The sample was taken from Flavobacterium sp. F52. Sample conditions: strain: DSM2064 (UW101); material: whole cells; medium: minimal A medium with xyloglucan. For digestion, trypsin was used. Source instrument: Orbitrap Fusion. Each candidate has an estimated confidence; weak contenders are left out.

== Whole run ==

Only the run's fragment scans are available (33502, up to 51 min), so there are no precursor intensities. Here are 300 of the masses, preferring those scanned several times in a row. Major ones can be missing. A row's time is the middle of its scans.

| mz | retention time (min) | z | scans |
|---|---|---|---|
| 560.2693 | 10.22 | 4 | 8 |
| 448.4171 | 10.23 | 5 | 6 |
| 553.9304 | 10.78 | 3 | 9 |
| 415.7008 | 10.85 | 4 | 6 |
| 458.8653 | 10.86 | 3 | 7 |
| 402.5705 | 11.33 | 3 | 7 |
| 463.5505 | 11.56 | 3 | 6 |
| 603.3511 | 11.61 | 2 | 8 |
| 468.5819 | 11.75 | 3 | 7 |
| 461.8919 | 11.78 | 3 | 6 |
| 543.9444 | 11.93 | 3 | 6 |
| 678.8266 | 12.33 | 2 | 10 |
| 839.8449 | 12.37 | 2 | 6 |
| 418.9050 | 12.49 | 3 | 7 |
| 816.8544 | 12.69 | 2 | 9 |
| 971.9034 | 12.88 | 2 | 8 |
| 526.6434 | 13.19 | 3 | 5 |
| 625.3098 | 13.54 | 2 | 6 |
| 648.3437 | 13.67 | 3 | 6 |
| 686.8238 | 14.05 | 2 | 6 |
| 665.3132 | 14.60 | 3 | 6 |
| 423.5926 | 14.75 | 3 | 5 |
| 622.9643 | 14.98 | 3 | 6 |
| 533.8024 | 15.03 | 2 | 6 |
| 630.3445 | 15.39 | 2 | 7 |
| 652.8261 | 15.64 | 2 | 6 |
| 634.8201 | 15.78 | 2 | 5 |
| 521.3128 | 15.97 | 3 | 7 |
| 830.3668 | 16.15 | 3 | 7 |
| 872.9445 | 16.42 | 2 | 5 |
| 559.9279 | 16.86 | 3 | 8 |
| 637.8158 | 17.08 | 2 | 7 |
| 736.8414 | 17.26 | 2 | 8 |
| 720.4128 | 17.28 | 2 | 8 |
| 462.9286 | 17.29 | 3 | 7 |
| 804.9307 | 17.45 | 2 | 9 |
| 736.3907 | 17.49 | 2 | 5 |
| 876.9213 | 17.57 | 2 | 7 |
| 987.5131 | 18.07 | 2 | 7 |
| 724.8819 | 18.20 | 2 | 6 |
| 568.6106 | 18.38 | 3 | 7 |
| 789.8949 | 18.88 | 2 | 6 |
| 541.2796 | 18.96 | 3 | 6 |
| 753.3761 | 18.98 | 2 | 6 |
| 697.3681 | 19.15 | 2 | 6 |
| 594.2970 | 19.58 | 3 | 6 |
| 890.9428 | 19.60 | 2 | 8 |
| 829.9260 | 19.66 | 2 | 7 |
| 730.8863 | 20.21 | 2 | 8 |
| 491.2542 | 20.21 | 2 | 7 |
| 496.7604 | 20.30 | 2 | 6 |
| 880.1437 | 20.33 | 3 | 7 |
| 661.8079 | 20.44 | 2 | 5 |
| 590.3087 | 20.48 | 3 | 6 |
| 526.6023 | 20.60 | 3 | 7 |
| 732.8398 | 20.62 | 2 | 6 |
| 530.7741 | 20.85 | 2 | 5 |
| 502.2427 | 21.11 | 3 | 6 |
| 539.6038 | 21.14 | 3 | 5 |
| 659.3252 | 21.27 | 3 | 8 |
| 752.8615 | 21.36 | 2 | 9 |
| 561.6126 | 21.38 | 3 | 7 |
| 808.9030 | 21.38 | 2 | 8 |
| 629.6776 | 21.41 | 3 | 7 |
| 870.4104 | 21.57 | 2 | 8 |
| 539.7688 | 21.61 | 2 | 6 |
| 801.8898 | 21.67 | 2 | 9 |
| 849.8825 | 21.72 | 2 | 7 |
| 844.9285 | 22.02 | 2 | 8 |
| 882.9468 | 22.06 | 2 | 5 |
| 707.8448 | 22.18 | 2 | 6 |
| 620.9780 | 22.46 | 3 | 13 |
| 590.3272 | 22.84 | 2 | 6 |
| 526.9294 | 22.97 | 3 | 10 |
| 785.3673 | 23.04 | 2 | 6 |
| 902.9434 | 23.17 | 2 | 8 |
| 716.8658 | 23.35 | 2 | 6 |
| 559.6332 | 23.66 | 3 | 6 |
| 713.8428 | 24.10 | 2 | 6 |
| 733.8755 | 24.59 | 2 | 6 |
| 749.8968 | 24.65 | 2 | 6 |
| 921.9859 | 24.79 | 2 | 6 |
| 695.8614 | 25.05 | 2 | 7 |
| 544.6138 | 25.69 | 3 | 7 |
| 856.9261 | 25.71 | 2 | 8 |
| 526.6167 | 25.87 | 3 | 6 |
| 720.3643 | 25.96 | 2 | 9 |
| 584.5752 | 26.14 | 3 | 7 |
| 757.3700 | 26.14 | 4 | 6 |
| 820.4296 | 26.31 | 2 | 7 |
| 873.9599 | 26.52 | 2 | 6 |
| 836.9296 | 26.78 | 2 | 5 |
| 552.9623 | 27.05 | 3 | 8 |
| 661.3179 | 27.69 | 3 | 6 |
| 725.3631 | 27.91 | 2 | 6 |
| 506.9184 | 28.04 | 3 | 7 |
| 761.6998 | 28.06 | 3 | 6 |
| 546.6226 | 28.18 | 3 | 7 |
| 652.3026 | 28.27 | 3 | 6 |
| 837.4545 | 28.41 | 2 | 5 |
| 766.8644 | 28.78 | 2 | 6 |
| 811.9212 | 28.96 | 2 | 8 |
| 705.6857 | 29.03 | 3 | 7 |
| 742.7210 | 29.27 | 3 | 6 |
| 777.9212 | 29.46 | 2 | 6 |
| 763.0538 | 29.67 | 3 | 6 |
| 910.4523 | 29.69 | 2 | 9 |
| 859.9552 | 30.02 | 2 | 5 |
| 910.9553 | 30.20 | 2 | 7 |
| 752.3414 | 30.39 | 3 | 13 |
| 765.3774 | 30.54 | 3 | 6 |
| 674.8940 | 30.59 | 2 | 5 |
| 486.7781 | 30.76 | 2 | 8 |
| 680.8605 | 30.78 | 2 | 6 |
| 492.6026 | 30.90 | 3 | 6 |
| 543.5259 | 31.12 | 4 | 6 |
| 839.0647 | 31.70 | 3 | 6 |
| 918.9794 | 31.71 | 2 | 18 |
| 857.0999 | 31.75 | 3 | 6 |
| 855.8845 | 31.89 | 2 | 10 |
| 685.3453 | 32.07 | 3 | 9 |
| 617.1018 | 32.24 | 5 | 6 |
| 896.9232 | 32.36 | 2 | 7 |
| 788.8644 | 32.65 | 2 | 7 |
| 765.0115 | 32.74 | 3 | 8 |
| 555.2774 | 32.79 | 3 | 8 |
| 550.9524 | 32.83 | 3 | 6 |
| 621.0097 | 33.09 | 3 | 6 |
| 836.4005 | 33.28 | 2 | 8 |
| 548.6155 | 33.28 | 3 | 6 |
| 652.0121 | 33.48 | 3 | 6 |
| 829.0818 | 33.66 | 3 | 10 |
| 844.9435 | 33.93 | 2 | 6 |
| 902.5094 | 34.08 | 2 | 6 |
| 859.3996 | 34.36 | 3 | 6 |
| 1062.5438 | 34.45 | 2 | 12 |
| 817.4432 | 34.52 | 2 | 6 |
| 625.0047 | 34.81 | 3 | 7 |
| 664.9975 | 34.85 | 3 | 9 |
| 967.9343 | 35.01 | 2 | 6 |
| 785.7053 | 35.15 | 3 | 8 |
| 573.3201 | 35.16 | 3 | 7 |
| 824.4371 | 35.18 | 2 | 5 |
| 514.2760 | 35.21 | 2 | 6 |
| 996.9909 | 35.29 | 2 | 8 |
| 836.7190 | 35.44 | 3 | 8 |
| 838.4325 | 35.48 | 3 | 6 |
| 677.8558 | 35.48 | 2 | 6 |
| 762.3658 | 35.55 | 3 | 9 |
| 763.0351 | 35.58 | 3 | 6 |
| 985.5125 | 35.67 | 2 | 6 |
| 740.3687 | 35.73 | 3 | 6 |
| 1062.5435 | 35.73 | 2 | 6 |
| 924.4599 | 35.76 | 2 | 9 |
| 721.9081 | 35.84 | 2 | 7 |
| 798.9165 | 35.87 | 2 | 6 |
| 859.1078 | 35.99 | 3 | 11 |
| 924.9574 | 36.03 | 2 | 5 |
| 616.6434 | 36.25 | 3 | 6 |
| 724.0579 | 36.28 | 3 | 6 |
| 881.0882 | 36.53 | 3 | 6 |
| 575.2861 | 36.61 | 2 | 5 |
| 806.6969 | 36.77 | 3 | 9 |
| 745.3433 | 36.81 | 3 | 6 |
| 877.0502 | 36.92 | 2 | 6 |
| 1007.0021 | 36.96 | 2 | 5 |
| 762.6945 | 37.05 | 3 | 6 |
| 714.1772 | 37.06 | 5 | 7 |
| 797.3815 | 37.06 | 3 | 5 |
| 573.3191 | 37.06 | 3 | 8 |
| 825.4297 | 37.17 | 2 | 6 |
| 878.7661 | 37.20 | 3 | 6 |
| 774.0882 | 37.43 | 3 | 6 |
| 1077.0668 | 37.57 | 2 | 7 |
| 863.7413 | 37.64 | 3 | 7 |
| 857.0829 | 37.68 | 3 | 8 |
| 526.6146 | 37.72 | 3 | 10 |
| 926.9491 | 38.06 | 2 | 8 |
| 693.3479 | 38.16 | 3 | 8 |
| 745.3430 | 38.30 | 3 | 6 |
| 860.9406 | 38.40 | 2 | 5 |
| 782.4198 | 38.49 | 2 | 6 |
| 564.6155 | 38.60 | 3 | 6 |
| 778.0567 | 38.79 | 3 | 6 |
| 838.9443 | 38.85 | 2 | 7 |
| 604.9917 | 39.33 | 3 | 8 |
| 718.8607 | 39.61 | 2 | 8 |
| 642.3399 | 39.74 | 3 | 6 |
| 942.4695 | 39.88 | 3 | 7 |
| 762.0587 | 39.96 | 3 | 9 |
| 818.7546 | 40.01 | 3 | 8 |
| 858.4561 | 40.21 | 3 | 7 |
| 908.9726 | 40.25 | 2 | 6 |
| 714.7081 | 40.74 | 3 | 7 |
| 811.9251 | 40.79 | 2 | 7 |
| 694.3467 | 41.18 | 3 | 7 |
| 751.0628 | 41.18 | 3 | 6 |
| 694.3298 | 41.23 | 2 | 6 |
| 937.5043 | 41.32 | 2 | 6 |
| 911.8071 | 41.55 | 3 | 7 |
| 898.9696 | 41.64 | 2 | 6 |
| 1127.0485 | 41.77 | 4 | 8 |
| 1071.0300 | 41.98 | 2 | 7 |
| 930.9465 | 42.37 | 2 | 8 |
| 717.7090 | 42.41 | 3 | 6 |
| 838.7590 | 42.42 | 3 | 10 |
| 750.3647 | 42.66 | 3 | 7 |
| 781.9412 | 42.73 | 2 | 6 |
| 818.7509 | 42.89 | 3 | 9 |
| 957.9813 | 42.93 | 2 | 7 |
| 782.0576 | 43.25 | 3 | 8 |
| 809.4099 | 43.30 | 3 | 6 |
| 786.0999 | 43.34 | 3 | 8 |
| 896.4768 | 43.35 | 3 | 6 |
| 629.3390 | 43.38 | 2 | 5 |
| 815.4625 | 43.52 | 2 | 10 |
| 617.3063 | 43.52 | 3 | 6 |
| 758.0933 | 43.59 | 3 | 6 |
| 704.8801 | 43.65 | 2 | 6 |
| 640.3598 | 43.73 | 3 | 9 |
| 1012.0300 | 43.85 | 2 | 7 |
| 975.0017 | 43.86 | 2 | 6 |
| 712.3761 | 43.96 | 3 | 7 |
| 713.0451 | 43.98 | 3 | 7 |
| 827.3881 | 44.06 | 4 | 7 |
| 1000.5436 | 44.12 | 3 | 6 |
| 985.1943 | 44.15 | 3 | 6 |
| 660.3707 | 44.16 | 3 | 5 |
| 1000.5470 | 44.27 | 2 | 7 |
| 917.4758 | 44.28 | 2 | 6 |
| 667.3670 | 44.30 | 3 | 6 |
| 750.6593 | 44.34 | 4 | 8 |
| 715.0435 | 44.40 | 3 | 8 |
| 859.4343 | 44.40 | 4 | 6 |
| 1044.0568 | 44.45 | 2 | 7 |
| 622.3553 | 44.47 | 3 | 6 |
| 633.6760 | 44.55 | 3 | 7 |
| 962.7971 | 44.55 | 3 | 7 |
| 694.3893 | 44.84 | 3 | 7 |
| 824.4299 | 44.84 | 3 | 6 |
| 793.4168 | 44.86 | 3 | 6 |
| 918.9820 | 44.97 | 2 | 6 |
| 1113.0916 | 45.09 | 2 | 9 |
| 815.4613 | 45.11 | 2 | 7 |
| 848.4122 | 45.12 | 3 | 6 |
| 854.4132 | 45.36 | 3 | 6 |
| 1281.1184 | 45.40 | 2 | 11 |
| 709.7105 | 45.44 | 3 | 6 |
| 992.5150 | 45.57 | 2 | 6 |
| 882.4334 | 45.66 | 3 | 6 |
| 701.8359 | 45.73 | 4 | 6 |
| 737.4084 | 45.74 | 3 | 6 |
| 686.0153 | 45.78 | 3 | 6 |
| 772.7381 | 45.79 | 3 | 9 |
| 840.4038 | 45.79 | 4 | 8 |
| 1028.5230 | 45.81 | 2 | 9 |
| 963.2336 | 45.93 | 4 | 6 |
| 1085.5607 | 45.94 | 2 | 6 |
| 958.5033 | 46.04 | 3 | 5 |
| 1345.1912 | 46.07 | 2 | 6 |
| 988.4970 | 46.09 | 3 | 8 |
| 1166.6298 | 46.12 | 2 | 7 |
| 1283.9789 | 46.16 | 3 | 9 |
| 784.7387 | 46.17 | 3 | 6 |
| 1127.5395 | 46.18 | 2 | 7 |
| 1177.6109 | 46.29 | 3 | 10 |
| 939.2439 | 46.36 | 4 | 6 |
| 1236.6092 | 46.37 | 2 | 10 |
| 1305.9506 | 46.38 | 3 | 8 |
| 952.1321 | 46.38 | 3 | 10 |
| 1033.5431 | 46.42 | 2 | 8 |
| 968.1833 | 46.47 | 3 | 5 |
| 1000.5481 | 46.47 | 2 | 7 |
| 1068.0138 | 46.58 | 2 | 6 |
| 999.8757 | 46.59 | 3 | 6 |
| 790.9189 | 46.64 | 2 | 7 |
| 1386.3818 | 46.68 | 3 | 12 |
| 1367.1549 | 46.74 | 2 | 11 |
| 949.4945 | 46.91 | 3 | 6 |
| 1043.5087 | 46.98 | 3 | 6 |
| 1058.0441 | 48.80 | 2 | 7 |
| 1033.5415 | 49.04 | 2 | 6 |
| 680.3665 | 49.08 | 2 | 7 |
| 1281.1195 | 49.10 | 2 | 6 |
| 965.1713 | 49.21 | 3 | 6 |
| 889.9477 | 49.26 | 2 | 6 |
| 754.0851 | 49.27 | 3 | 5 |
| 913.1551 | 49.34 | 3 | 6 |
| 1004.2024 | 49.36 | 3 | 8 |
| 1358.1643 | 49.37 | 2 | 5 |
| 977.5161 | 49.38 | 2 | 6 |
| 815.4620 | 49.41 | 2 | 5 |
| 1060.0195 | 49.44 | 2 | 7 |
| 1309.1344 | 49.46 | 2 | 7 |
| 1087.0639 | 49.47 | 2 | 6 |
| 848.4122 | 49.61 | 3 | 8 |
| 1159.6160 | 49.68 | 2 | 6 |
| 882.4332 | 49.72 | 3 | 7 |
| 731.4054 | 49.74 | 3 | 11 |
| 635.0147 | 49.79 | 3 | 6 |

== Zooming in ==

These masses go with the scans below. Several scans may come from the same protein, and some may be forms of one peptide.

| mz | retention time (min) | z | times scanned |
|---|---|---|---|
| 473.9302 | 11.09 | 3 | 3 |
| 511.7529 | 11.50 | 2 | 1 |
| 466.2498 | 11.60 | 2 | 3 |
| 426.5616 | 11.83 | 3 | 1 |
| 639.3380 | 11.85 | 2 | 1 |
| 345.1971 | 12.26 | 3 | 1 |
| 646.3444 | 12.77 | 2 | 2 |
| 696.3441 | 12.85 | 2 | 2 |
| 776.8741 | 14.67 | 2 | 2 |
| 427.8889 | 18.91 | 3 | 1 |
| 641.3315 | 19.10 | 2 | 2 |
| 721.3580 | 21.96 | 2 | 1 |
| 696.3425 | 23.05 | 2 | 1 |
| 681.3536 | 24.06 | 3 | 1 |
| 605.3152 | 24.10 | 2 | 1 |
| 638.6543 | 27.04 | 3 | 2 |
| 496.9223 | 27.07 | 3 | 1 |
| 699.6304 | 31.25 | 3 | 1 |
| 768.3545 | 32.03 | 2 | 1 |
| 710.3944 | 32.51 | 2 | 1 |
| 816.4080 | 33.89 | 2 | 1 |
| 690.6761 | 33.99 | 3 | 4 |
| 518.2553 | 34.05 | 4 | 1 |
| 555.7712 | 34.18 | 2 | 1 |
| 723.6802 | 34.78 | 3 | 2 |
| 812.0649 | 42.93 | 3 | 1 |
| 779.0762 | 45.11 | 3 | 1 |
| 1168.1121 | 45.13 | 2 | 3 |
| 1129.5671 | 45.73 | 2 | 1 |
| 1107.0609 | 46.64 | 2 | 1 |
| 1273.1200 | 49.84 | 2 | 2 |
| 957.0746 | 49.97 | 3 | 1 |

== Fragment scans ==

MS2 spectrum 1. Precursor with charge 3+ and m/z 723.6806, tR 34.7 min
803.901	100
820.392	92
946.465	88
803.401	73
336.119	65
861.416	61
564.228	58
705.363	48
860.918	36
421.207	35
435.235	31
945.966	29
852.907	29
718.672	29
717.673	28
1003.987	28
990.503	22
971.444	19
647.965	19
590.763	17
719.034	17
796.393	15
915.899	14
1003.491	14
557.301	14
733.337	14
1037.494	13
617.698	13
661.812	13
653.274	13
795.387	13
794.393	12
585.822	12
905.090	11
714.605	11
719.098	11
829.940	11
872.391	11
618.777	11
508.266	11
Interpreted peaks: [(435.235, "y3 +YPR"), (705.363, "y6 +GNV"), (820.392, "y7 +D"), (990.503, "y9 +GI"), (803.401, "y14^2"), (860.918, "y15^2 +D"), (945.966, "y17^2 +GL"), (1003.491, "y18^2 +D"), (336.119, "b3 +YDG"), (564.228, "b5 +LD"), (618.777, "b11^2"), (794.393, "y14-18^2"), (717.673, "p-18^3"), (803.901, "y14^2 iso1"), (861.416, "y15^2 iso1"), (1003.987, "y18^2 iso1")]
Top hit: YDGLDPEKFNGIDGNVYPR
Reliability: 99%
From: Iron complex outermembrane recepter protein (SAMN02927916_0526, A0ABY0L924, Flavobacterium anhuiense)

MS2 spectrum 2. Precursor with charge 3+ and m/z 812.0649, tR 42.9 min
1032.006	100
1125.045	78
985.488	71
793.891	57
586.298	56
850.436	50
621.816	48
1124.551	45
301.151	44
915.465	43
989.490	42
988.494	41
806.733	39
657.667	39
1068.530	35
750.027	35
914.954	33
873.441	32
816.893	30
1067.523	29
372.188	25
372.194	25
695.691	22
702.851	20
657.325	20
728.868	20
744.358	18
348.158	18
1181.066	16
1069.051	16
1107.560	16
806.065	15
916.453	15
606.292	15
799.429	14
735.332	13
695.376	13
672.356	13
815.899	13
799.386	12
Interpreted peaks: [(586.298, "y10^2"), (621.816, "y11^2 +A"), (793.891, "y14^2 +MNV"), (850.436, "y15^2 +L"), (914.954, "y16^2 +E"), (988.494, "y17^2 +F"), (1032.006, "y18^2 +S"), (1067.523, "y19^2 +A"), (1124.551, "y20^2 +N"), (301.151, "b3 +SVN"), (372.188, "b4 +A"), (606.292, "b6 +SF"), (735.332, "b7 +E"), (806.065, "p-18^3"), (1125.045, "y20^2 iso1")]
Top hit: SVNASFELMNVAPMNHLIDFGK
Reliability: 90%
From: DNA-binding transcriptional regulator, AcrR family (BB050_02440, A0AAC9D4Z9, Flavobacterium anhuiense)

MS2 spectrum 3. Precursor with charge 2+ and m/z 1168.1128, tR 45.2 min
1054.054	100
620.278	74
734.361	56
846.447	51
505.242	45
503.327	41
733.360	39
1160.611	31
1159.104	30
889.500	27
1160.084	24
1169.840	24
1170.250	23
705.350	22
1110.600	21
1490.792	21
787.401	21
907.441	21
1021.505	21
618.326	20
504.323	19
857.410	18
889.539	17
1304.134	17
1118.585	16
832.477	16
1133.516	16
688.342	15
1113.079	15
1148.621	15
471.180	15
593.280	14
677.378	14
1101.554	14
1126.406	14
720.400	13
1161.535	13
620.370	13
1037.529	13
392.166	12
Interpreted peaks: [(503.327, "y4"), (832.477, "y7 +LTD"), (889.500, "y8 +G"), (1054.054, "y19^2"), (1110.600, "y20^2 +I"), (620.278, "b5"), (733.360, "b6 +L"), (846.447, "b7 +I"), (1037.529, "b19^2"), (1101.554, "b10-18"), (1159.104, "p-18^2"), (392.166, "PYM internal")]
Top hit: DIPYMLISSVAQQGLTDLKDK
Reliability: 90%

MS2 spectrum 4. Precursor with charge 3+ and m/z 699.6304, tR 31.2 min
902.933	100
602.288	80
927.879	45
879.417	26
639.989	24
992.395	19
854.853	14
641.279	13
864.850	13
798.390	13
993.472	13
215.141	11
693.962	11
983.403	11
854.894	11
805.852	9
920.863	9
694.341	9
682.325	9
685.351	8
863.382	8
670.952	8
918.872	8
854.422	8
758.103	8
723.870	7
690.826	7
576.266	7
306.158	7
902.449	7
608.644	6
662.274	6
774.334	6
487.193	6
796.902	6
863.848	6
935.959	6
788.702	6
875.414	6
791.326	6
Interpreted peaks: [(774.334, "y6"), (641.279, "y10^2"), (690.826, "y11^2 +V"), (805.852, "y13^2 +DD"), (927.879, "y15^2 +ED"), (992.395, "y16^2 +E"), (854.853, "y14-17^2"), (918.872, "y15-18^2"), (983.403, "y16-18^2"), (215.141, "a2"), (693.962, "p-17^3")]
Top hit: IEEDDDVMNVYHTMKEE
Reliability: 90%

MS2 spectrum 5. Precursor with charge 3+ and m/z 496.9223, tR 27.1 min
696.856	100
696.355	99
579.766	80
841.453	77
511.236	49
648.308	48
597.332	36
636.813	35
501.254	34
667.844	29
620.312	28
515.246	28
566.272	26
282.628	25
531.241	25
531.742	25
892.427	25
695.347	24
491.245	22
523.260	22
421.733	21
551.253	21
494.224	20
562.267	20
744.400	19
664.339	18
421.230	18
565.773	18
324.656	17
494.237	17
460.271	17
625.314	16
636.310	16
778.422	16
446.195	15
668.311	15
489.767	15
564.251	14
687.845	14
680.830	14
Interpreted peaks: [(460.271, "y4"), (597.332, "y5 +H"), (744.400, "y6 +F"), (841.453, "y7 +P"), (421.230, "y7^2"), (667.844, "y11^2"), (696.355, "y12^2 +G"), (648.308, "b6"), (324.656, "b6^2"), (892.427, "b8 +PF"), (515.246, "b9^2 +H"), (579.766, "b10^2 +E"), (636.310, "b11^2 +I"), (687.845, "y12-17^2"), (494.224, "b5-17"), (620.312, "a6"), (491.245, "p-17^3"), (494.237, "LENH internal"), (695.347, "PFHEIA internal"), (696.856, "y12^2 iso1")]
Top hit: PGLENHPFHEIAK
Reliability: 99%
From: Cystathionine gamma-lyase (NU08_1694, A0A444W0Z2, Flavobacterium anhuiense)

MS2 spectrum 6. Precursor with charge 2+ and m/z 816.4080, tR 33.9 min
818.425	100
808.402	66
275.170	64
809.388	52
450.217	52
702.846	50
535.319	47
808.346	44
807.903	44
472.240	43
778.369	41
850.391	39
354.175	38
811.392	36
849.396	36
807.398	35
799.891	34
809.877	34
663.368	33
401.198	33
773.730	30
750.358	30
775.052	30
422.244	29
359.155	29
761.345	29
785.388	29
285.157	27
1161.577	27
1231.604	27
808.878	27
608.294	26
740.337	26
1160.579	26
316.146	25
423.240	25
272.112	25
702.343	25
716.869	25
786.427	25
Interpreted peaks: [(275.170, "y2 +QK"), (422.244, "y3 +F"), (535.319, "y4 +L"), (1160.579, "y9"), (1231.604, "y10 +A"), (702.343, "y12^2 +AT"), (401.198, "b4"), (472.240, "b5 +A"), (807.398, "p-18^2"), (807.903, "p-17^2"), (359.155, "DATA internal"), (808.402, "p-17^2 iso1"), (1161.577, "y9 iso1")]
Top hit: LDATAGYNYQLFQK
Reliability: 90%
From: Iron complex outermembrane recepter protein (SAMN02927916_0526, A0ABY0L924, Flavobacterium anhuiense)

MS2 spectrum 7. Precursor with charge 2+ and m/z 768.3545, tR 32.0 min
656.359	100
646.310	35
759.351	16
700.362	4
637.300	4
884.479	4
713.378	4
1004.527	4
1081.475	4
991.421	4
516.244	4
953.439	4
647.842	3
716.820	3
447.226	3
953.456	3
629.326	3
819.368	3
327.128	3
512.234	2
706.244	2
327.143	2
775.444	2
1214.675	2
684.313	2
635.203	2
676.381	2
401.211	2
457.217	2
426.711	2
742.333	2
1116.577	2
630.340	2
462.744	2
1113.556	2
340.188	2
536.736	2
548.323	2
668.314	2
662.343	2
Interpreted peaks: [(401.211, "y3 +PER"), (516.244, "y4 +D"), (629.326, "y5 +L"), (700.362, "y6 +A"), (884.479, "y8 +AL"), (1113.556, "y10 +ND"), (635.203, "b5-17"), (706.244, "b6-17"), (759.351, "p-18^2")]
Top hit: QYMNDALALDPER
Reliability: 90%

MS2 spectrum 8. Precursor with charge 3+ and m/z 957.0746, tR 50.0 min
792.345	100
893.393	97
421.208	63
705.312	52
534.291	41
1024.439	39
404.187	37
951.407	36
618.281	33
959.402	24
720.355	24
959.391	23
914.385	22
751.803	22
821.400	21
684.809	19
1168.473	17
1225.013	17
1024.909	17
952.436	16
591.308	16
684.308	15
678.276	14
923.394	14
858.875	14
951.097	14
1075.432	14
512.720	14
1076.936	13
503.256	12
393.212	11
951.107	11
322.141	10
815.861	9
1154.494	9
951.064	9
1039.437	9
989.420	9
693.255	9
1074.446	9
Interpreted peaks: [(404.187, "y3 +DNR"), (503.256, "y4 +V"), (618.281, "y5 +D"), (705.312, "y6 +S"), (792.345, "y7 +S"), (893.393, "y8 +T"), (1024.439, "y9 +M"), (512.720, "y9^2"), (678.276, "y12^2 +DSE"), (751.803, "y13^2 +F"), (959.391, "y17^2"), (1024.909, "y18^2 +M"), (1075.432, "y19^2 +T"), (1168.473, "y21^2 +GE"), (1225.013, "y22^2 +I"), (322.141, "b3 +SYA"), (421.208, "b4 +V"), (534.291, "b5 +I"), (591.308, "b6 +G"), (720.355, "b7 +E"), (821.400, "b8 +T"), (952.436, "b9 +M"), (1154.494, "b11 +SD"), (393.212, "a4"), (951.064, "p-18^3"), (951.407, "p-17^3")]
Top hit: SYAVIGETMSDNVFDSEMTSSDVDNR
Reliability: 99%

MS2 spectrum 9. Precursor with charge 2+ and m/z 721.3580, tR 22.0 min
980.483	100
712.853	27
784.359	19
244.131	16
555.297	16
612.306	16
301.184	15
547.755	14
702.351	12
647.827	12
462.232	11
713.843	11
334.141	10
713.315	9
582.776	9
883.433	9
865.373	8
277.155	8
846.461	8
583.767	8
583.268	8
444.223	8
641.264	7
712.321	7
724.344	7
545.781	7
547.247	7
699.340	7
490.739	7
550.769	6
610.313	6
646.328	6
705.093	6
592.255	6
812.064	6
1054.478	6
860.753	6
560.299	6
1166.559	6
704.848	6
Interpreted peaks: [(784.359, "y8"), (883.433, "y9 +V"), (980.483, "y10 +P"), (490.739, "y10^2"), (612.306, "y12^2 +DK"), (647.827, "y13^2 +A"), (334.141, "b3 +FAD"), (462.232, "b4 +K"), (545.781, "y11-18^2"), (444.223, "b4-18"), (712.853, "p-17^2")]
Top hit: FADKPVGTFSGGMK
Reliability: 90%

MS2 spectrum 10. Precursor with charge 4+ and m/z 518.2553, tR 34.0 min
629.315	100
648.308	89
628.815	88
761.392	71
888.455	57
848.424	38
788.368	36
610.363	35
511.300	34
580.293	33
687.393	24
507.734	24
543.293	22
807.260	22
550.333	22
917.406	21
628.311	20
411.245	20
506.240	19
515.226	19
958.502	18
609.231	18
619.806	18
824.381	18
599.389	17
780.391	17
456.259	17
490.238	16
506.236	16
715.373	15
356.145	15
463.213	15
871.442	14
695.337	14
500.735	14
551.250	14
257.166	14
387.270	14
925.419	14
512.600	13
Interpreted peaks: [(511.300, "y4"), (610.363, "y5 +V"), (888.455, "y7 +DY"), (871.442, "y7-17")]
Top hit: SAETDHLLDTVDYVHLNK
Reliability: 60%
From: 7,8-dihydroneopterin aldolase (folB, A0AAC9D1I7, Flavobacterium anhuiense), if the peptide is right

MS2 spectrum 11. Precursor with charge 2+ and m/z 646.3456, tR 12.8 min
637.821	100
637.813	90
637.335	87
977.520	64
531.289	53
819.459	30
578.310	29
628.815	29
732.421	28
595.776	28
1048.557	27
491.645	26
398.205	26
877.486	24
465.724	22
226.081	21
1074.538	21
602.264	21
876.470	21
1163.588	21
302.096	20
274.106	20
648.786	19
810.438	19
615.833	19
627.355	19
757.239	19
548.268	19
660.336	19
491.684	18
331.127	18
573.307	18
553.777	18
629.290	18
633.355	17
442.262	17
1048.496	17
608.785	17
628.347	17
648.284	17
Interpreted peaks: [(633.355, "y6"), (732.421, "y7 +V"), (819.459, "y8 +S"), (876.470, "y9 +G"), (977.520, "y10 +T"), (1048.557, "y11 +A"), (1163.588, "y12 +D"), (1074.538, "b11"), (398.205, "b4-18"), (637.335, "p-18^2")]
Top hit: KDATGSVSQISAK
Reliability: 99%
From: Iron complex outermembrane recepter protein (SAMN02927916_0526, A0ABY0L924, Flavobacterium anhuiense)

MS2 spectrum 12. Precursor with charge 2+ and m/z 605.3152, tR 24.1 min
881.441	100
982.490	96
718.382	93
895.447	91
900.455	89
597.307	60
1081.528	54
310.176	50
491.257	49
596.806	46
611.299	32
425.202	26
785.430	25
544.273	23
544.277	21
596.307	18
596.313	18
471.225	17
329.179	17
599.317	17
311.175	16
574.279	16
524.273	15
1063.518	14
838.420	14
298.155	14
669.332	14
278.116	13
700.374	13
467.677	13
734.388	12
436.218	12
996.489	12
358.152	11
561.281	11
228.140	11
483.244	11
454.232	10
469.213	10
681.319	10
Interpreted peaks: [(310.176, "y2 +YK"), (425.202, "y3 +D"), (524.273, "y4 +V"), (611.299, "y5 +S"), (838.420, "y7 +NI"), (895.447, "y8 +G"), (1081.528, "y9 +W"), (785.430, "b7"), (900.455, "b8 +D"), (1063.518, "b9 +Y"), (298.155, "b2-17"), (469.213, "b4-17"), (669.332, "b6-17"), (596.313, "p-18^2"), (596.806, "p-17^2"), (358.152, "WGN internal"), (597.307, "p-17^2 iso1")]
Top hit: KWGNISVDYK
Reliability: 99%
From: Iron complex outermembrane recepter protein (SAMN02927916_0526, A0ABY0L924, Flavobacterium anhuiense)

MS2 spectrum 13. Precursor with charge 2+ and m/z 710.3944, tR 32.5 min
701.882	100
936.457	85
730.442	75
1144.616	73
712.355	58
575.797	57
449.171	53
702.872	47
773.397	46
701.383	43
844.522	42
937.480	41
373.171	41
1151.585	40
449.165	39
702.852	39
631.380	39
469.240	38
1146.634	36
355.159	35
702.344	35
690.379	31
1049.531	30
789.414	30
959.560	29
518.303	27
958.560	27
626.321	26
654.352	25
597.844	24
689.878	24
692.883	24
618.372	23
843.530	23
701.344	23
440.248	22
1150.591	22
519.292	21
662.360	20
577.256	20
Interpreted peaks: [(518.303, "y4"), (631.380, "y5 +I"), (730.442, "y6 +V"), (843.530, "y7 +I"), (958.560, "y8 +D"), (1144.616, "y10 +GE"), (577.256, "b5"), (789.414, "b7 +IV"), (701.383, "p-18^2"), (701.882, "p-17^2"), (449.165, "FGED internal"), (959.560, "y8 iso1")]
Top hit: KFGEDIVITEIR
Reliability: 99%

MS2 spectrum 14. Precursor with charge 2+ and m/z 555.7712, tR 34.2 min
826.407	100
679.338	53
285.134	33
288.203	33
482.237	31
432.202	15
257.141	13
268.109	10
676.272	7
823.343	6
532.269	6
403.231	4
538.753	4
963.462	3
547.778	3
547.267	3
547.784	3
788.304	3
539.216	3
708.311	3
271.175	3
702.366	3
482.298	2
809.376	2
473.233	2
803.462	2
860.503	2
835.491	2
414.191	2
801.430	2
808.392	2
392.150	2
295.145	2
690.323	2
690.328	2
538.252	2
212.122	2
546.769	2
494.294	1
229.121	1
Interpreted peaks: [(288.203, "y2 +LR"), (403.231, "y3 +D"), (532.269, "y4 +E"), (679.338, "y5 +F"), (826.407, "y6 +F"), (963.462, "y7 +H"), (482.237, "y7^2"), (285.134, "b2 +FH"), (432.202, "b3 +F"), (708.311, "b5 +FE"), (823.343, "b6 +D"), (271.175, "y2-17"), (808.392, "y6-18"), (809.376, "y6-17"), (473.233, "y7-18^2"), (414.191, "b3-18"), (257.141, "a2"), (546.769, "p-18^2"), (295.145, "FF internal"), (539.216, "FFED internal")]
Top hit: FHFFEDLR
Reliability: 99%
From: Iron complex outermembrane recepter protein (SAMN02927916_0526, A0ABY0L924, Flavobacterium anhuiense)

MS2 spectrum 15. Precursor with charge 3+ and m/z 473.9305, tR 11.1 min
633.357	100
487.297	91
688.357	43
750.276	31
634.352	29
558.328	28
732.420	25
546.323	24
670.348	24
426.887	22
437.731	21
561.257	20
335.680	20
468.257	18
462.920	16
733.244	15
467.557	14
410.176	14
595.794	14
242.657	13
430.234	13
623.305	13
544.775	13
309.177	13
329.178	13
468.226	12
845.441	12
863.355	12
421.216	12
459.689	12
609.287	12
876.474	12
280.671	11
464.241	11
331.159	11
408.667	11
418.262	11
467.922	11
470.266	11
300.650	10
Relative to scan 11, this peptide measures about 128.09 Da heavier. Recurring here: that scan's y6, y7 and y9.
Interpreted peaks: [(418.262, "y4"), (546.323, "y5 +Q"), (633.357, "y6 +S"), (732.420, "y7 +V"), (876.474, "y9 +GS"), (688.357, "b7"), (437.731, "b9^2 +VS"), (430.234, "y9-17^2"), (670.348, "b7-18"), (335.680, "b7-18^2"), (467.922, "p-18^3"), (468.257, "p-17^3"), (329.178, "SQI internal"), (331.159, "GSVS internal")]
Top hit: KKDATGSVSQISAK
Reliability: 90%
From: Iron complex outermembrane recepter protein (SAMN02927916_0526, A0ABY0L924, Flavobacterium anhuiense)

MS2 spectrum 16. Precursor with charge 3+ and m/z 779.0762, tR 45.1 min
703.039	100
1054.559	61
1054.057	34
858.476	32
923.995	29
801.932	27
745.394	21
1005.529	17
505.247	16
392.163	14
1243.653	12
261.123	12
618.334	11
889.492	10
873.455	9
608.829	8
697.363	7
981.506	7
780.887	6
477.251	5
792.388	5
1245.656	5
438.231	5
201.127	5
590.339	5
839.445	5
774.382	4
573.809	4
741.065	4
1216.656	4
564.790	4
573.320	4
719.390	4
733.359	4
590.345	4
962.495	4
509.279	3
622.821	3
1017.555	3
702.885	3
The same neutral mass as scan 3, at another charge and at about the same time. Shared peaks include that scan's b6, y8 and y19^2.
Interpreted peaks: [(618.334, "y5"), (719.390, "y6 +T"), (889.492, "y8 +GL"), (1017.555, "y9 +Q"), (509.279, "y9^2"), (573.320, "y10^2 +Q"), (1216.656, "y11 +A"), (608.829, "y11^2"), (745.394, "y14^2 +SSV"), (801.932, "y15^2 +I"), (858.476, "y16^2 +L"), (923.995, "y17^2 +M"), (1005.529, "y18^2 +Y"), (1054.057, "y19^2 +P"), (703.039, "y19^3"), (733.359, "b6"), (564.790, "y10-17^2"), (201.127, "a2"), (261.123, "PY internal"), (392.163, "PYM internal"), (505.247, "IPYM internal"), (1054.559, "y19^2 iso1")]
Top hit: DIPYMLISSVAQQGLTDLKDK
Reliability: 99%

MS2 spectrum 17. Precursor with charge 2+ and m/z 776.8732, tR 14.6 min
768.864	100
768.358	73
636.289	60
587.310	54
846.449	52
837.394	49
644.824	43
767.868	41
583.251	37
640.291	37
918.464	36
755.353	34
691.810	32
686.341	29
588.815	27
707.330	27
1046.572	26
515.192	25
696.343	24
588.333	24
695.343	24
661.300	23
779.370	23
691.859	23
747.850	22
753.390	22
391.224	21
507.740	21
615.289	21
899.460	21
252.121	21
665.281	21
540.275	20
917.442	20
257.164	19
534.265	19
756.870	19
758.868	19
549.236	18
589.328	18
Interpreted peaks: [(588.333, "y5"), (917.442, "y8 +AEE"), (587.310, "y10^2 +QK"), (644.824, "y11^2 +D"), (695.343, "y12^2 +T"), (636.289, "b5"), (707.330, "b6 +A"), (583.251, "b10^2"), (899.460, "y8-18"), (686.341, "y12-18^2"), (767.868, "p-18^2"), (768.358, "p-17^2"), (768.864, "p-17^2 iso1")]
Top hit: YTDQKAEEEALQK
Reliability: 99%

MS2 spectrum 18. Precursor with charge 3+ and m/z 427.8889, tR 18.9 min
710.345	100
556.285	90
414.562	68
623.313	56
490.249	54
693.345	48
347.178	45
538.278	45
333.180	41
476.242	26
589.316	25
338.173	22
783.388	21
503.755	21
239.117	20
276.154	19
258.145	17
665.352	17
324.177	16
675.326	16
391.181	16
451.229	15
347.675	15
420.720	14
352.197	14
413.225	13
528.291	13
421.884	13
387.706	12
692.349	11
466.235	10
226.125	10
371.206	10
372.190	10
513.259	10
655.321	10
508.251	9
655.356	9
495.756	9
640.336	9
Interpreted peaks: [(276.154, "y2 +EK"), (391.181, "y3 +D"), (490.249, "y4 +V"), (589.316, "y5 +V"), (783.388, "y7 +GH"), (352.197, "b3 +HTI"), (556.285, "b5 +FG"), (693.345, "b6 +H"), (347.178, "b6^2"), (503.755, "b9^2 +VVD"), (258.145, "y2-18"), (538.278, "b5-18"), (675.326, "b6-18"), (338.173, "b6-18^2"), (387.706, "b7-18^2"), (528.291, "a5"), (665.352, "a6"), (421.884, "p-18^3"), (451.229, "HVVD internal")]
Top hit: HTIFGHVVDEK
Reliability: 99%

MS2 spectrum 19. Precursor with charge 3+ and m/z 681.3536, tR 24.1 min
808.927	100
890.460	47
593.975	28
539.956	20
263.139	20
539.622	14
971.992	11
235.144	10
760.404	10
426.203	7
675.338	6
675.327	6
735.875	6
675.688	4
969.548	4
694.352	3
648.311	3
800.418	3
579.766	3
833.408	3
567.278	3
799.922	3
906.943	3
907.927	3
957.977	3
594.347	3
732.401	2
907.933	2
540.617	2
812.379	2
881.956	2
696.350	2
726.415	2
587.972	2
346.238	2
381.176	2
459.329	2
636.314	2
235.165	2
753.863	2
Interpreted peaks: [(346.238, "y3 +AKK"), (459.329, "y4 +I"), (969.548, "y8"), (760.404, "y13^2"), (808.927, "y14^2 +P"), (539.622, "y14^3"), (890.460, "y15^2 +Y"), (593.975, "y15^3"), (971.992, "y16^2 +Y"), (263.139, "b2 +VY"), (426.203, "b3 +Y"), (799.922, "y14-18^2"), (800.418, "y14-17^2"), (881.956, "y15-17^2"), (235.144, "a2"), (675.688, "p-17^3"), (648.311, "PGLENH internal"), (539.956, "y14^3 iso1")]
Top hit: VYYPGLENHPFHEIAKK
Reliability: 90%
From: Cystathionine gamma-lyase (NU08_1694, A0A444W0Z2, Flavobacterium anhuiense)

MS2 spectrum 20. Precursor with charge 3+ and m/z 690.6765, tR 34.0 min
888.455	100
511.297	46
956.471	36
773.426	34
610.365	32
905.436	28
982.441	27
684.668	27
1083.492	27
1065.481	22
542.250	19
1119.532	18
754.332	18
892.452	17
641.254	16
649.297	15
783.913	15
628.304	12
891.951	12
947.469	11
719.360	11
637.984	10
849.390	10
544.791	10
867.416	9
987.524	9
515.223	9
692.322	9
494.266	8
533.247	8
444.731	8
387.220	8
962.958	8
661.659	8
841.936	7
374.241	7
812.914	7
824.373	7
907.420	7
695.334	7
Interpreted peaks: [(374.241, "y3 +LNK"), (511.297, "y4 +H"), (610.365, "y5 +V"), (773.426, "y6 +Y"), (387.220, "y6^2"), (888.455, "y7 +D"), (444.731, "y7^2"), (987.524, "y8 +V"), (494.266, "y8^2"), (544.791, "y9^2 +T"), (783.913, "y13^2"), (891.951, "y15^2 +TD"), (956.471, "y16^2 +E"), (637.984, "y16^3"), (661.659, "y17^3 +A"), (641.254, "b6"), (754.332, "b7 +L"), (867.416, "b8 +L"), (982.441, "b9 +D"), (1083.492, "b10 +T"), (542.250, "b10^2"), (649.297, "b12^2 +VD"), (905.436, "b16^2"), (947.469, "y16-18^2"), (1065.481, "b10-18"), (533.247, "b10-18^2"), (684.668, "p-18^3"), (515.223, "DYVH internal"), (892.452, "y15^2 iso1")]
Top hit: SAETDHLLDTVDYVHLNK
Reliability: 99%
From: 7,8-dihydroneopterin aldolase (folB, A0AAC9D1I7, Flavobacterium anhuiense)

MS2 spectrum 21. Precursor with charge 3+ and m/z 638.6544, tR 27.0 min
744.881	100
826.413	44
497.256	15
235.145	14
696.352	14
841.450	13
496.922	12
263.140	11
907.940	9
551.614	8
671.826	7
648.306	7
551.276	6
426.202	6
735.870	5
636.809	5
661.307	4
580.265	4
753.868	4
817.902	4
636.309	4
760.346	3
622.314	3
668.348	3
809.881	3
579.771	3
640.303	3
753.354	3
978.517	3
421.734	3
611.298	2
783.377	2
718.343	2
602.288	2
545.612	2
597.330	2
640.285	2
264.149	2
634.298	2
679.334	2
Compared with scan 19, the neutral mass is about 128.10 Da lighter. Recurring here: that scan's b2 and b3. Shifted by that mass, divided by the ion's charge: that scan's y8 to 841.450 (y7 here), y13^2 to 696.352 (y12^2 here), y14^2 to 744.881 (y13^2 here), y14^3 to 496.922 (y13^3 here), y15^2 to 826.413 (y14^2 here).
Interpreted peaks: [(597.330, "y5"), (841.450, "y7 +PF"), (978.517, "y8 +H"), (611.298, "y10^2 +EN"), (696.352, "y12^2 +GL"), (744.881, "y13^2 +P"), (496.922, "y13^3"), (826.413, "y14^2 +Y"), (551.276, "y14^3"), (907.940, "y15^2 +Y"), (263.140, "b2 +VY"), (426.202, "b3 +Y"), (580.265, "b5 +PG"), (602.288, "y10-18^2"), (735.870, "y13-18^2"), (817.902, "y14-17^2"), (235.145, "a2"), (648.306, "PGLENH internal"), (497.256, "y13^3 iso1"), (551.614, "y14^3 iso1")]
Top hit: VYYPGLENHPFHEIAK
Reliability: 99%
From: Cystathionine gamma-lyase (NU08_1694, A0A444W0Z2, Flavobacterium anhuiense)

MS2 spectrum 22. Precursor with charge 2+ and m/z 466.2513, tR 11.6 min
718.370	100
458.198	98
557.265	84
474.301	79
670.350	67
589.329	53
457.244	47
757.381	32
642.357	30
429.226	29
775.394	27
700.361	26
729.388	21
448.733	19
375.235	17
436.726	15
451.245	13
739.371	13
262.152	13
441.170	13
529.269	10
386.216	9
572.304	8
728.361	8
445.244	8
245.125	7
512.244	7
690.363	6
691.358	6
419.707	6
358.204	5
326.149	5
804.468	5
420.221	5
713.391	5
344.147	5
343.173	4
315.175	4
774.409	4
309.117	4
Interpreted peaks: [(262.152, "y2 +SR"), (375.235, "y3 +I"), (474.301, "y4 +V"), (589.329, "y5 +D"), (718.370, "y6 +E"), (343.173, "b3 +GRE"), (458.198, "b4 +D"), (557.265, "b5 +V"), (670.350, "b6 +I"), (757.381, "b7 +S"), (245.125, "y2-17"), (358.204, "y3-17"), (572.304, "y5-17"), (700.361, "y6-18"), (429.226, "y7-17^2"), (326.149, "b3-17"), (441.170, "b4-17"), (739.371, "b7-18"), (315.175, "a3"), (529.269, "a5"), (642.357, "a6"), (729.388, "a7"), (457.244, "p-18^2"), (344.147, "EDV internal")]
Top hit: GREDVISR
Reliability: 99%
From: RsbT co-antagonist protein RsbR (rsbRA, A0AAC9D507, Flavobacterium anhuiense)

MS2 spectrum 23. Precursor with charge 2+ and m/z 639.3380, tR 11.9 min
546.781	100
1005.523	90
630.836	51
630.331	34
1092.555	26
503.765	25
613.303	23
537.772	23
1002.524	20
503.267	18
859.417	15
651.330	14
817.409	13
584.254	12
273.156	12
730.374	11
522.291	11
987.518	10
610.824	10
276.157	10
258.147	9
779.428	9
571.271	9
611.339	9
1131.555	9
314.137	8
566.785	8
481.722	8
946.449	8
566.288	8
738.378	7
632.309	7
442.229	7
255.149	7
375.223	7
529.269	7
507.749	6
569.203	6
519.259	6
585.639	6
Interpreted peaks: [(276.157, "y2 +EK"), (375.223, "y3 +V"), (522.291, "y4 +F"), (651.330, "y5 +E"), (779.428, "y6 +K"), (1005.523, "y8 +PE"), (503.267, "y8^2"), (1092.555, "y9 +S"), (546.781, "y9^2"), (610.824, "y10^2 +K"), (273.156, "b3 +GKS"), (1002.524, "b9"), (1131.555, "b10 +E"), (566.288, "b10^2"), (258.147, "y2-18"), (987.518, "y8-18"), (537.772, "y9-18^2"), (738.378, "b7-18"), (630.331, "p-18^2"), (314.137, "SPE internal"), (442.229, "KSPE internal"), (730.374, "PEKEFV internal"), (566.785, "b10^2 iso1"), (630.836, "p-18^2 iso1")]
Top hit: GKSPEKEFVEK
Reliability: 99%

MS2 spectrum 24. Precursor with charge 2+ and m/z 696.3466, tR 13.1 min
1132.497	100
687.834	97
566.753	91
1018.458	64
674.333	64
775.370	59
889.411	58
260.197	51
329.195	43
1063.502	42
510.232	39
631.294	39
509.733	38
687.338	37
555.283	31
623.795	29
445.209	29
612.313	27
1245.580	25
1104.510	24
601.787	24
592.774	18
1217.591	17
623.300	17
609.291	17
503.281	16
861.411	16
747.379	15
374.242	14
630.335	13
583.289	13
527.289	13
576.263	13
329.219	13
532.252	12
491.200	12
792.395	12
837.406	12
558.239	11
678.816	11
Interpreted peaks: [(260.197, "y2 +IK"), (374.242, "y3 +N"), (503.281, "y4 +E"), (837.406, "y7 +GYN"), (1063.502, "y9 +PE"), (532.252, "y9^2"), (329.195, "b3 +TAR"), (555.283, "b5 +PE"), (612.313, "b6 +G"), (775.370, "b7 +Y"), (889.411, "b8 +N"), (445.209, "b8^2"), (1018.458, "b9 +E"), (509.733, "b9^2"), (1132.497, "b10 +N"), (566.753, "b10^2"), (1245.580, "b11 +I"), (623.300, "b11^2"), (601.787, "y10-17^2"), (558.239, "b10-17^2"), (527.289, "a5"), (747.379, "a7"), (1104.510, "a10"), (1217.591, "a11"), (687.338, "p-18^2"), (687.834, "p-17^2"), (510.232, "b9^2 iso1")]
Top hit: TARPEGYNENIK
Reliability: 99%
From: Iron complex outermembrane recepter protein (SAMN02927916_0526, A0ABY0L924, Flavobacterium anhuiense) (or a close relative)

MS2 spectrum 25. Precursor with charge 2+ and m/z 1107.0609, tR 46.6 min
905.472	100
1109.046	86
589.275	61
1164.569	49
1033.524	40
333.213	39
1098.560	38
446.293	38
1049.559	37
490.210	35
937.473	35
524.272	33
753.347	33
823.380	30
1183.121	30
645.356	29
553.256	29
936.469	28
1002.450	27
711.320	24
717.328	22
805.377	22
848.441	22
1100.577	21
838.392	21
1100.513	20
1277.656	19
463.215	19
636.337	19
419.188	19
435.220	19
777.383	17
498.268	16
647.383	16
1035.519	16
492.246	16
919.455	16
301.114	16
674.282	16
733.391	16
Interpreted peaks: [(333.213, "y3 +SVK"), (446.293, "y4 +L"), (848.441, "y7 +TDW"), (905.472, "y8 +G"), (1033.524, "y9 +Q"), (1164.569, "y10 +M"), (1277.656, "y11 +L"), (490.210, "b5"), (589.275, "b6 +V"), (823.380, "b8 +YA"), (936.469, "b9 +L"), (1049.559, "b10 +L"), (805.377, "b8-18"), (1098.560, "p-17^2"), (463.215, "EAVY internal")]
Top hit: STTEAVYALLMQGTDWLSVK
Reliability: 99%

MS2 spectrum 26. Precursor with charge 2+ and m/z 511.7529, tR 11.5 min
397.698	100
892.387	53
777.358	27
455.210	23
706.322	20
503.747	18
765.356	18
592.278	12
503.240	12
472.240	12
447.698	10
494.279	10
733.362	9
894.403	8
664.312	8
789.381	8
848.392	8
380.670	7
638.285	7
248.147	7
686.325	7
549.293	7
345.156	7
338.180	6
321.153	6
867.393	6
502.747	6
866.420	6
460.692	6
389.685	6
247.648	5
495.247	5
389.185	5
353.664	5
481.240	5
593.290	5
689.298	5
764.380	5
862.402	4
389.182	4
Interpreted peaks: [(338.180, "y2 +YR"), (494.279, "y3 +R"), (397.698, "y6^2 +AND"), (455.210, "y7^2 +D"), (848.392, "b7"), (321.153, "y2-17"), (592.278, "y4-17"), (706.322, "y5-17"), (353.664, "y5-17^2"), (777.358, "y6-17"), (389.185, "y6-17^2"), (892.387, "y7-17"), (502.747, "p-18^2"), (503.240, "p-17^2")]
Top hit: IDANDRYR
Reliability: 99%
From: Iron complex outermembrane recepter protein (SAMN02927916_0526, A0ABY0L924, Flavobacterium anhuiense)

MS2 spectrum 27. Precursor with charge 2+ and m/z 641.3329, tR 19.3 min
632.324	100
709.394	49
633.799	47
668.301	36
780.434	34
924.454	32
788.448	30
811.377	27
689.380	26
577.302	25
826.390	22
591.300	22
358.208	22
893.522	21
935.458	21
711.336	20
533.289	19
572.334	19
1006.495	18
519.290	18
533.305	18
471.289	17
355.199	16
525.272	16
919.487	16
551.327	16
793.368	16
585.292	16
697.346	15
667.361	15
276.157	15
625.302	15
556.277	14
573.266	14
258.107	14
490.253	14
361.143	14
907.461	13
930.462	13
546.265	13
Same neutral mass as scan 18, at another charge and at about the same time. Recurring here: that scan's b5, y2 and y4.
Interpreted peaks: [(276.157, "y2 +EK"), (490.253, "y4 +VD"), (930.462, "y8"), (556.277, "b5"), (1006.495, "b9"), (632.324, "p-18^2")]
Top hit: HTIFGHVVDEK
Reliability: 90%

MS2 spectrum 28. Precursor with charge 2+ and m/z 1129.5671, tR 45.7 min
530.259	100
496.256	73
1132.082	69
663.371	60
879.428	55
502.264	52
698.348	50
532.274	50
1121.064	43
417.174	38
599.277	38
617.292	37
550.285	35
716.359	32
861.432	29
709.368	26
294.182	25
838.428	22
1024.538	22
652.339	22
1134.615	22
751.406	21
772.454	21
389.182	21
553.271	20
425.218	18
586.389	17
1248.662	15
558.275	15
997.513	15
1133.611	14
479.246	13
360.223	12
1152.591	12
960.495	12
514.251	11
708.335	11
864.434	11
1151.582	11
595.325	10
Interpreted peaks: [(294.182, "y2 +FK"), (425.218, "y3 +M"), (496.256, "y4 +A"), (595.325, "y5 +V"), (709.368, "y6 +N"), (1151.582, "y10"), (997.513, "y18^2"), (479.246, "b4"), (550.285, "b5 +A"), (663.371, "b6 +I"), (532.274, "b5-18"), (861.432, "b8-18"), (960.495, "b9-18"), (1121.064, "p-17^2"), (1152.591, "y10 iso1")]
Top hit: TYLTAISEVENSLQNVAMFK
Reliability: 99%
Probable second peptide in the scan: IDDLTYSIDEAGTTIVNTYR (2+), giving y4 553.271, b5 558.275, y5 652.339, y9 1024.538

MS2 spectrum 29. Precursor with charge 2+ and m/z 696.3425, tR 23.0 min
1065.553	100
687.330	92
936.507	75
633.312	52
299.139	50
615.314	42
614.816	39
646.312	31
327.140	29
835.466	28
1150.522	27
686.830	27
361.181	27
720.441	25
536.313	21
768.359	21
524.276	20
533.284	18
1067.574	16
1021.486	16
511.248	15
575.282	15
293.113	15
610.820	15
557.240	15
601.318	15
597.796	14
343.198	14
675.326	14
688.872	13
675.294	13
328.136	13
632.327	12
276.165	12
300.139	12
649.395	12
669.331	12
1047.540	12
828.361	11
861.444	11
Interpreted peaks: [(536.313, "y4"), (649.395, "y5 +I"), (720.441, "y6 +A"), (835.466, "y7 +D"), (936.507, "y8 +T"), (1065.553, "y9 +E"), (533.284, "y9^2"), (614.816, "y10^2 +Y"), (327.140, "b2 +YY"), (1047.540, "y9-18"), (524.276, "y9-18^2"), (299.139, "a2"), (687.330, "p-18^2"), (293.113, "YE internal"), (615.314, "y10^2 iso1")]
Top hit: YYETDAINFKK
Reliability: 99%

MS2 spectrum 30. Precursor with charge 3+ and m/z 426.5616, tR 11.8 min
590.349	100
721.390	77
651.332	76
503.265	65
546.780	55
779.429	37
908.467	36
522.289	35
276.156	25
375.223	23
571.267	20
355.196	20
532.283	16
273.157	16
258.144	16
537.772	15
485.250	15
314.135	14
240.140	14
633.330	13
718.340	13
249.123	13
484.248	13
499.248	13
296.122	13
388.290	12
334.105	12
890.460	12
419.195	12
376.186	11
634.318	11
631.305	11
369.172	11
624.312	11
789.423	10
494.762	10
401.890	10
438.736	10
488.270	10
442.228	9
The same neutral mass as scan 23, in a different charge state and at about the same time. Recurring here: that scan's b3, y2, y3, y4, y5, y6, y8^2 and y9^2.
Interpreted peaks: [(276.156, "y2 +EK"), (375.223, "y3 +V"), (522.289, "y4 +F"), (651.332, "y5 +E"), (779.429, "y6 +K"), (908.467, "y7 +E"), (503.265, "y8^2 +P"), (546.780, "y9^2 +S"), (273.157, "b3 +GKS"), (499.248, "b5 +PE"), (258.144, "y2-18"), (633.330, "y5-18"), (890.460, "y7-18"), (537.772, "y9-18^2"), (296.122, "SPE-18 internal"), (314.135, "SPE internal"), (355.196, "PEK internal"), (376.186, "EFV internal"), (442.228, "KSPE internal"), (631.305, "PEKEF internal")]
Top hit: GKSPEKEFVEK
Reliability: 99%

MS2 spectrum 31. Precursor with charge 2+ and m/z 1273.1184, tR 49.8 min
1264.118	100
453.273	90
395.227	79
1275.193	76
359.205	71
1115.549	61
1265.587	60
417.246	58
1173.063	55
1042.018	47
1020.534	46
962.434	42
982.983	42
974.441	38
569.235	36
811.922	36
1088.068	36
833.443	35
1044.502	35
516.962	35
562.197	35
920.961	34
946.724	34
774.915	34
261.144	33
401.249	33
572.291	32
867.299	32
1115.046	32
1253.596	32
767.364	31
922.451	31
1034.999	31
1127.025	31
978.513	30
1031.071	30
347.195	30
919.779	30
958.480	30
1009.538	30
Interpreted peaks: no assignments
Top hit: unidentified

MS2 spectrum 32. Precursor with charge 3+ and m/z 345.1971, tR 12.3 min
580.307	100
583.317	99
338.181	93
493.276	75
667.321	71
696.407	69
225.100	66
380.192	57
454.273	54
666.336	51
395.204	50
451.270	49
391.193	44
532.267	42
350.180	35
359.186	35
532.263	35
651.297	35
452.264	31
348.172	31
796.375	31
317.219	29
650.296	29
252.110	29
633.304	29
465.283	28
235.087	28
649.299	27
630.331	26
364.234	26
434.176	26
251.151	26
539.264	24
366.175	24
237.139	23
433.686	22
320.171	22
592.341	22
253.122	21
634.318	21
Interpreted peaks: [(317.219, "y3 +VAK"), (454.273, "y4 +H"), (583.317, "y5 +E"), (696.407, "y6 +L"), (225.100, "b2 +SH"), (338.181, "b3 +L"), (451.270, "b4 +L"), (580.307, "b5 +E"), (359.186, "b6^2 +H"), (320.171, "b3-18"), (350.180, "b6-18^2"), (364.234, "HLL internal"), (366.175, "EHV internal"), (380.192, "LEH internal"), (493.276, "HLLE internal")]
Top hit: SHLLEHVAK
Reliability: 99%
From: 7,8-dihydroneopterin aldolase (folB, A0AAC9D1I7, Flavobacterium anhuiense)

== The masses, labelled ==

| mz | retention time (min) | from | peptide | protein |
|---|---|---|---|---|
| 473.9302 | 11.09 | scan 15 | KKDATGSVSQISAK | Iron complex outermembrane recepter protein (A0ABY0L924) |
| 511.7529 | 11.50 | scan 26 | IDANDRYR | Iron complex outermembrane recepter protein (A0ABY0L924) |
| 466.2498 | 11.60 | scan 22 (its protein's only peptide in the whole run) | GREDVISR | rsbRA (rests on one peptide) |
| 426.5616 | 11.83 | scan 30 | GKSPEKEFVEK | - |
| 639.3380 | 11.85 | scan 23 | GKSPEKEFVEK | - |
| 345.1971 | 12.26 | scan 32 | SHLLEHVAK | folB |
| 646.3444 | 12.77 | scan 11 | KDATGSVSQISAK | Iron complex outermembrane recepter protein (A0ABY0L924) |
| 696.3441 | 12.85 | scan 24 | TARPEGYNENIK | Iron complex outermembrane recepter protein (A0ABY0L924) (or a close relative) |
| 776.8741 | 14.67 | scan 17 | YTDQKAEEEALQK | - |
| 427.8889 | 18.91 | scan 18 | HTIFGHVVDEK | - |
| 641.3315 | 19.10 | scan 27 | HTIFGHVVDEK | - |
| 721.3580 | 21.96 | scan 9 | FADKPVGTFSGGMK | - |
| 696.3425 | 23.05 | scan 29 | YYETDAINFKK | - |
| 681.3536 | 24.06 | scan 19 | VYYPGLENHPFHEIAKK | Cystathionine gamma-lyase (A0A444W0Z2) |
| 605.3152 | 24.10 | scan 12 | KWGNISVDYK | Iron complex outermembrane recepter protein (A0ABY0L924) |
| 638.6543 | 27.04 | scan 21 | VYYPGLENHPFHEIAK | Cystathionine gamma-lyase (A0A444W0Z2) |
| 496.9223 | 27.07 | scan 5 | PGLENHPFHEIAK | Cystathionine gamma-lyase (A0A444W0Z2) |
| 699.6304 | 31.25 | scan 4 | IEEDDDVMNVYHTMKEE | - |
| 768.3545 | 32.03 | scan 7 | QYMNDALALDPER | - |
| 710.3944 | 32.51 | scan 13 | KFGEDIVITEIR | - |
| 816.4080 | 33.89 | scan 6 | LDATAGYNYQLFQK | Iron complex outermembrane recepter protein (A0ABY0L924) |
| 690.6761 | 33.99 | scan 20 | SAETDHLLDTVDYVHLNK | folB |
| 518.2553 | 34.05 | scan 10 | SAETDHLLDTVDYVHLNK (uncertain) | folB, if the peptide is right |
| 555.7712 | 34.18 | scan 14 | FHFFEDLR | Iron complex outermembrane recepter protein (A0ABY0L924) |
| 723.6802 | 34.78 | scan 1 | YDGLDPEKFNGIDGNVYPR | Iron complex outermembrane recepter protein (A0ABY0L924) |
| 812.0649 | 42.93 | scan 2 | SVNASFELMNVAPMNHLIDFGK | DNA-binding transcriptional regulator, AcrR family (A0AAC9D4Z9) |
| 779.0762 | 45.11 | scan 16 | DIPYMLISSVAQQGLTDLKDK | - |
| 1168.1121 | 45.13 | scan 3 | DIPYMLISSVAQQGLTDLKDK | - |
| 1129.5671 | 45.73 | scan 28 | TYLTAISEVENSLQNVAMFK | - |
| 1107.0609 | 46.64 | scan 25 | STTEAVYALLMQGTDWLSVK | - |
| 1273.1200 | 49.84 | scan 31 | unknown | - |
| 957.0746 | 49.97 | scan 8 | SYAVIGETMSDNVFDSEMTSSDVDNR | - |

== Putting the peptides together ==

- Scans 1, 6, 11, 12, 14, 15, 24 and 26: 8 peptides of Iron complex outermembrane recepter protein (SAMN02927916_0526, A0ABY0L924, Flavobacterium anhuiense). These scans cover residues 116-129, 432-449, 518-531, 662-673, 830-837 and 963-981 of its 993 residues. 1 of the peptides could also come from a close relative.
- Scans 5, 19 and 21: 3 peptides of Cystathionine gamma-lyase (NU08_1694, A0A444W0Z2, Flavobacterium anhuiense). These scans cover residues 273-289 of its 380 residues.
- Scans 20 and 32: 2 peptides of 7,8-dihydroneopterin aldolase (folB, A0AAC9D1I7, Flavobacterium anhuiense). These scans cover residues 41-58 and 68-76 of its 119 residues. Scan 10 may belong here too.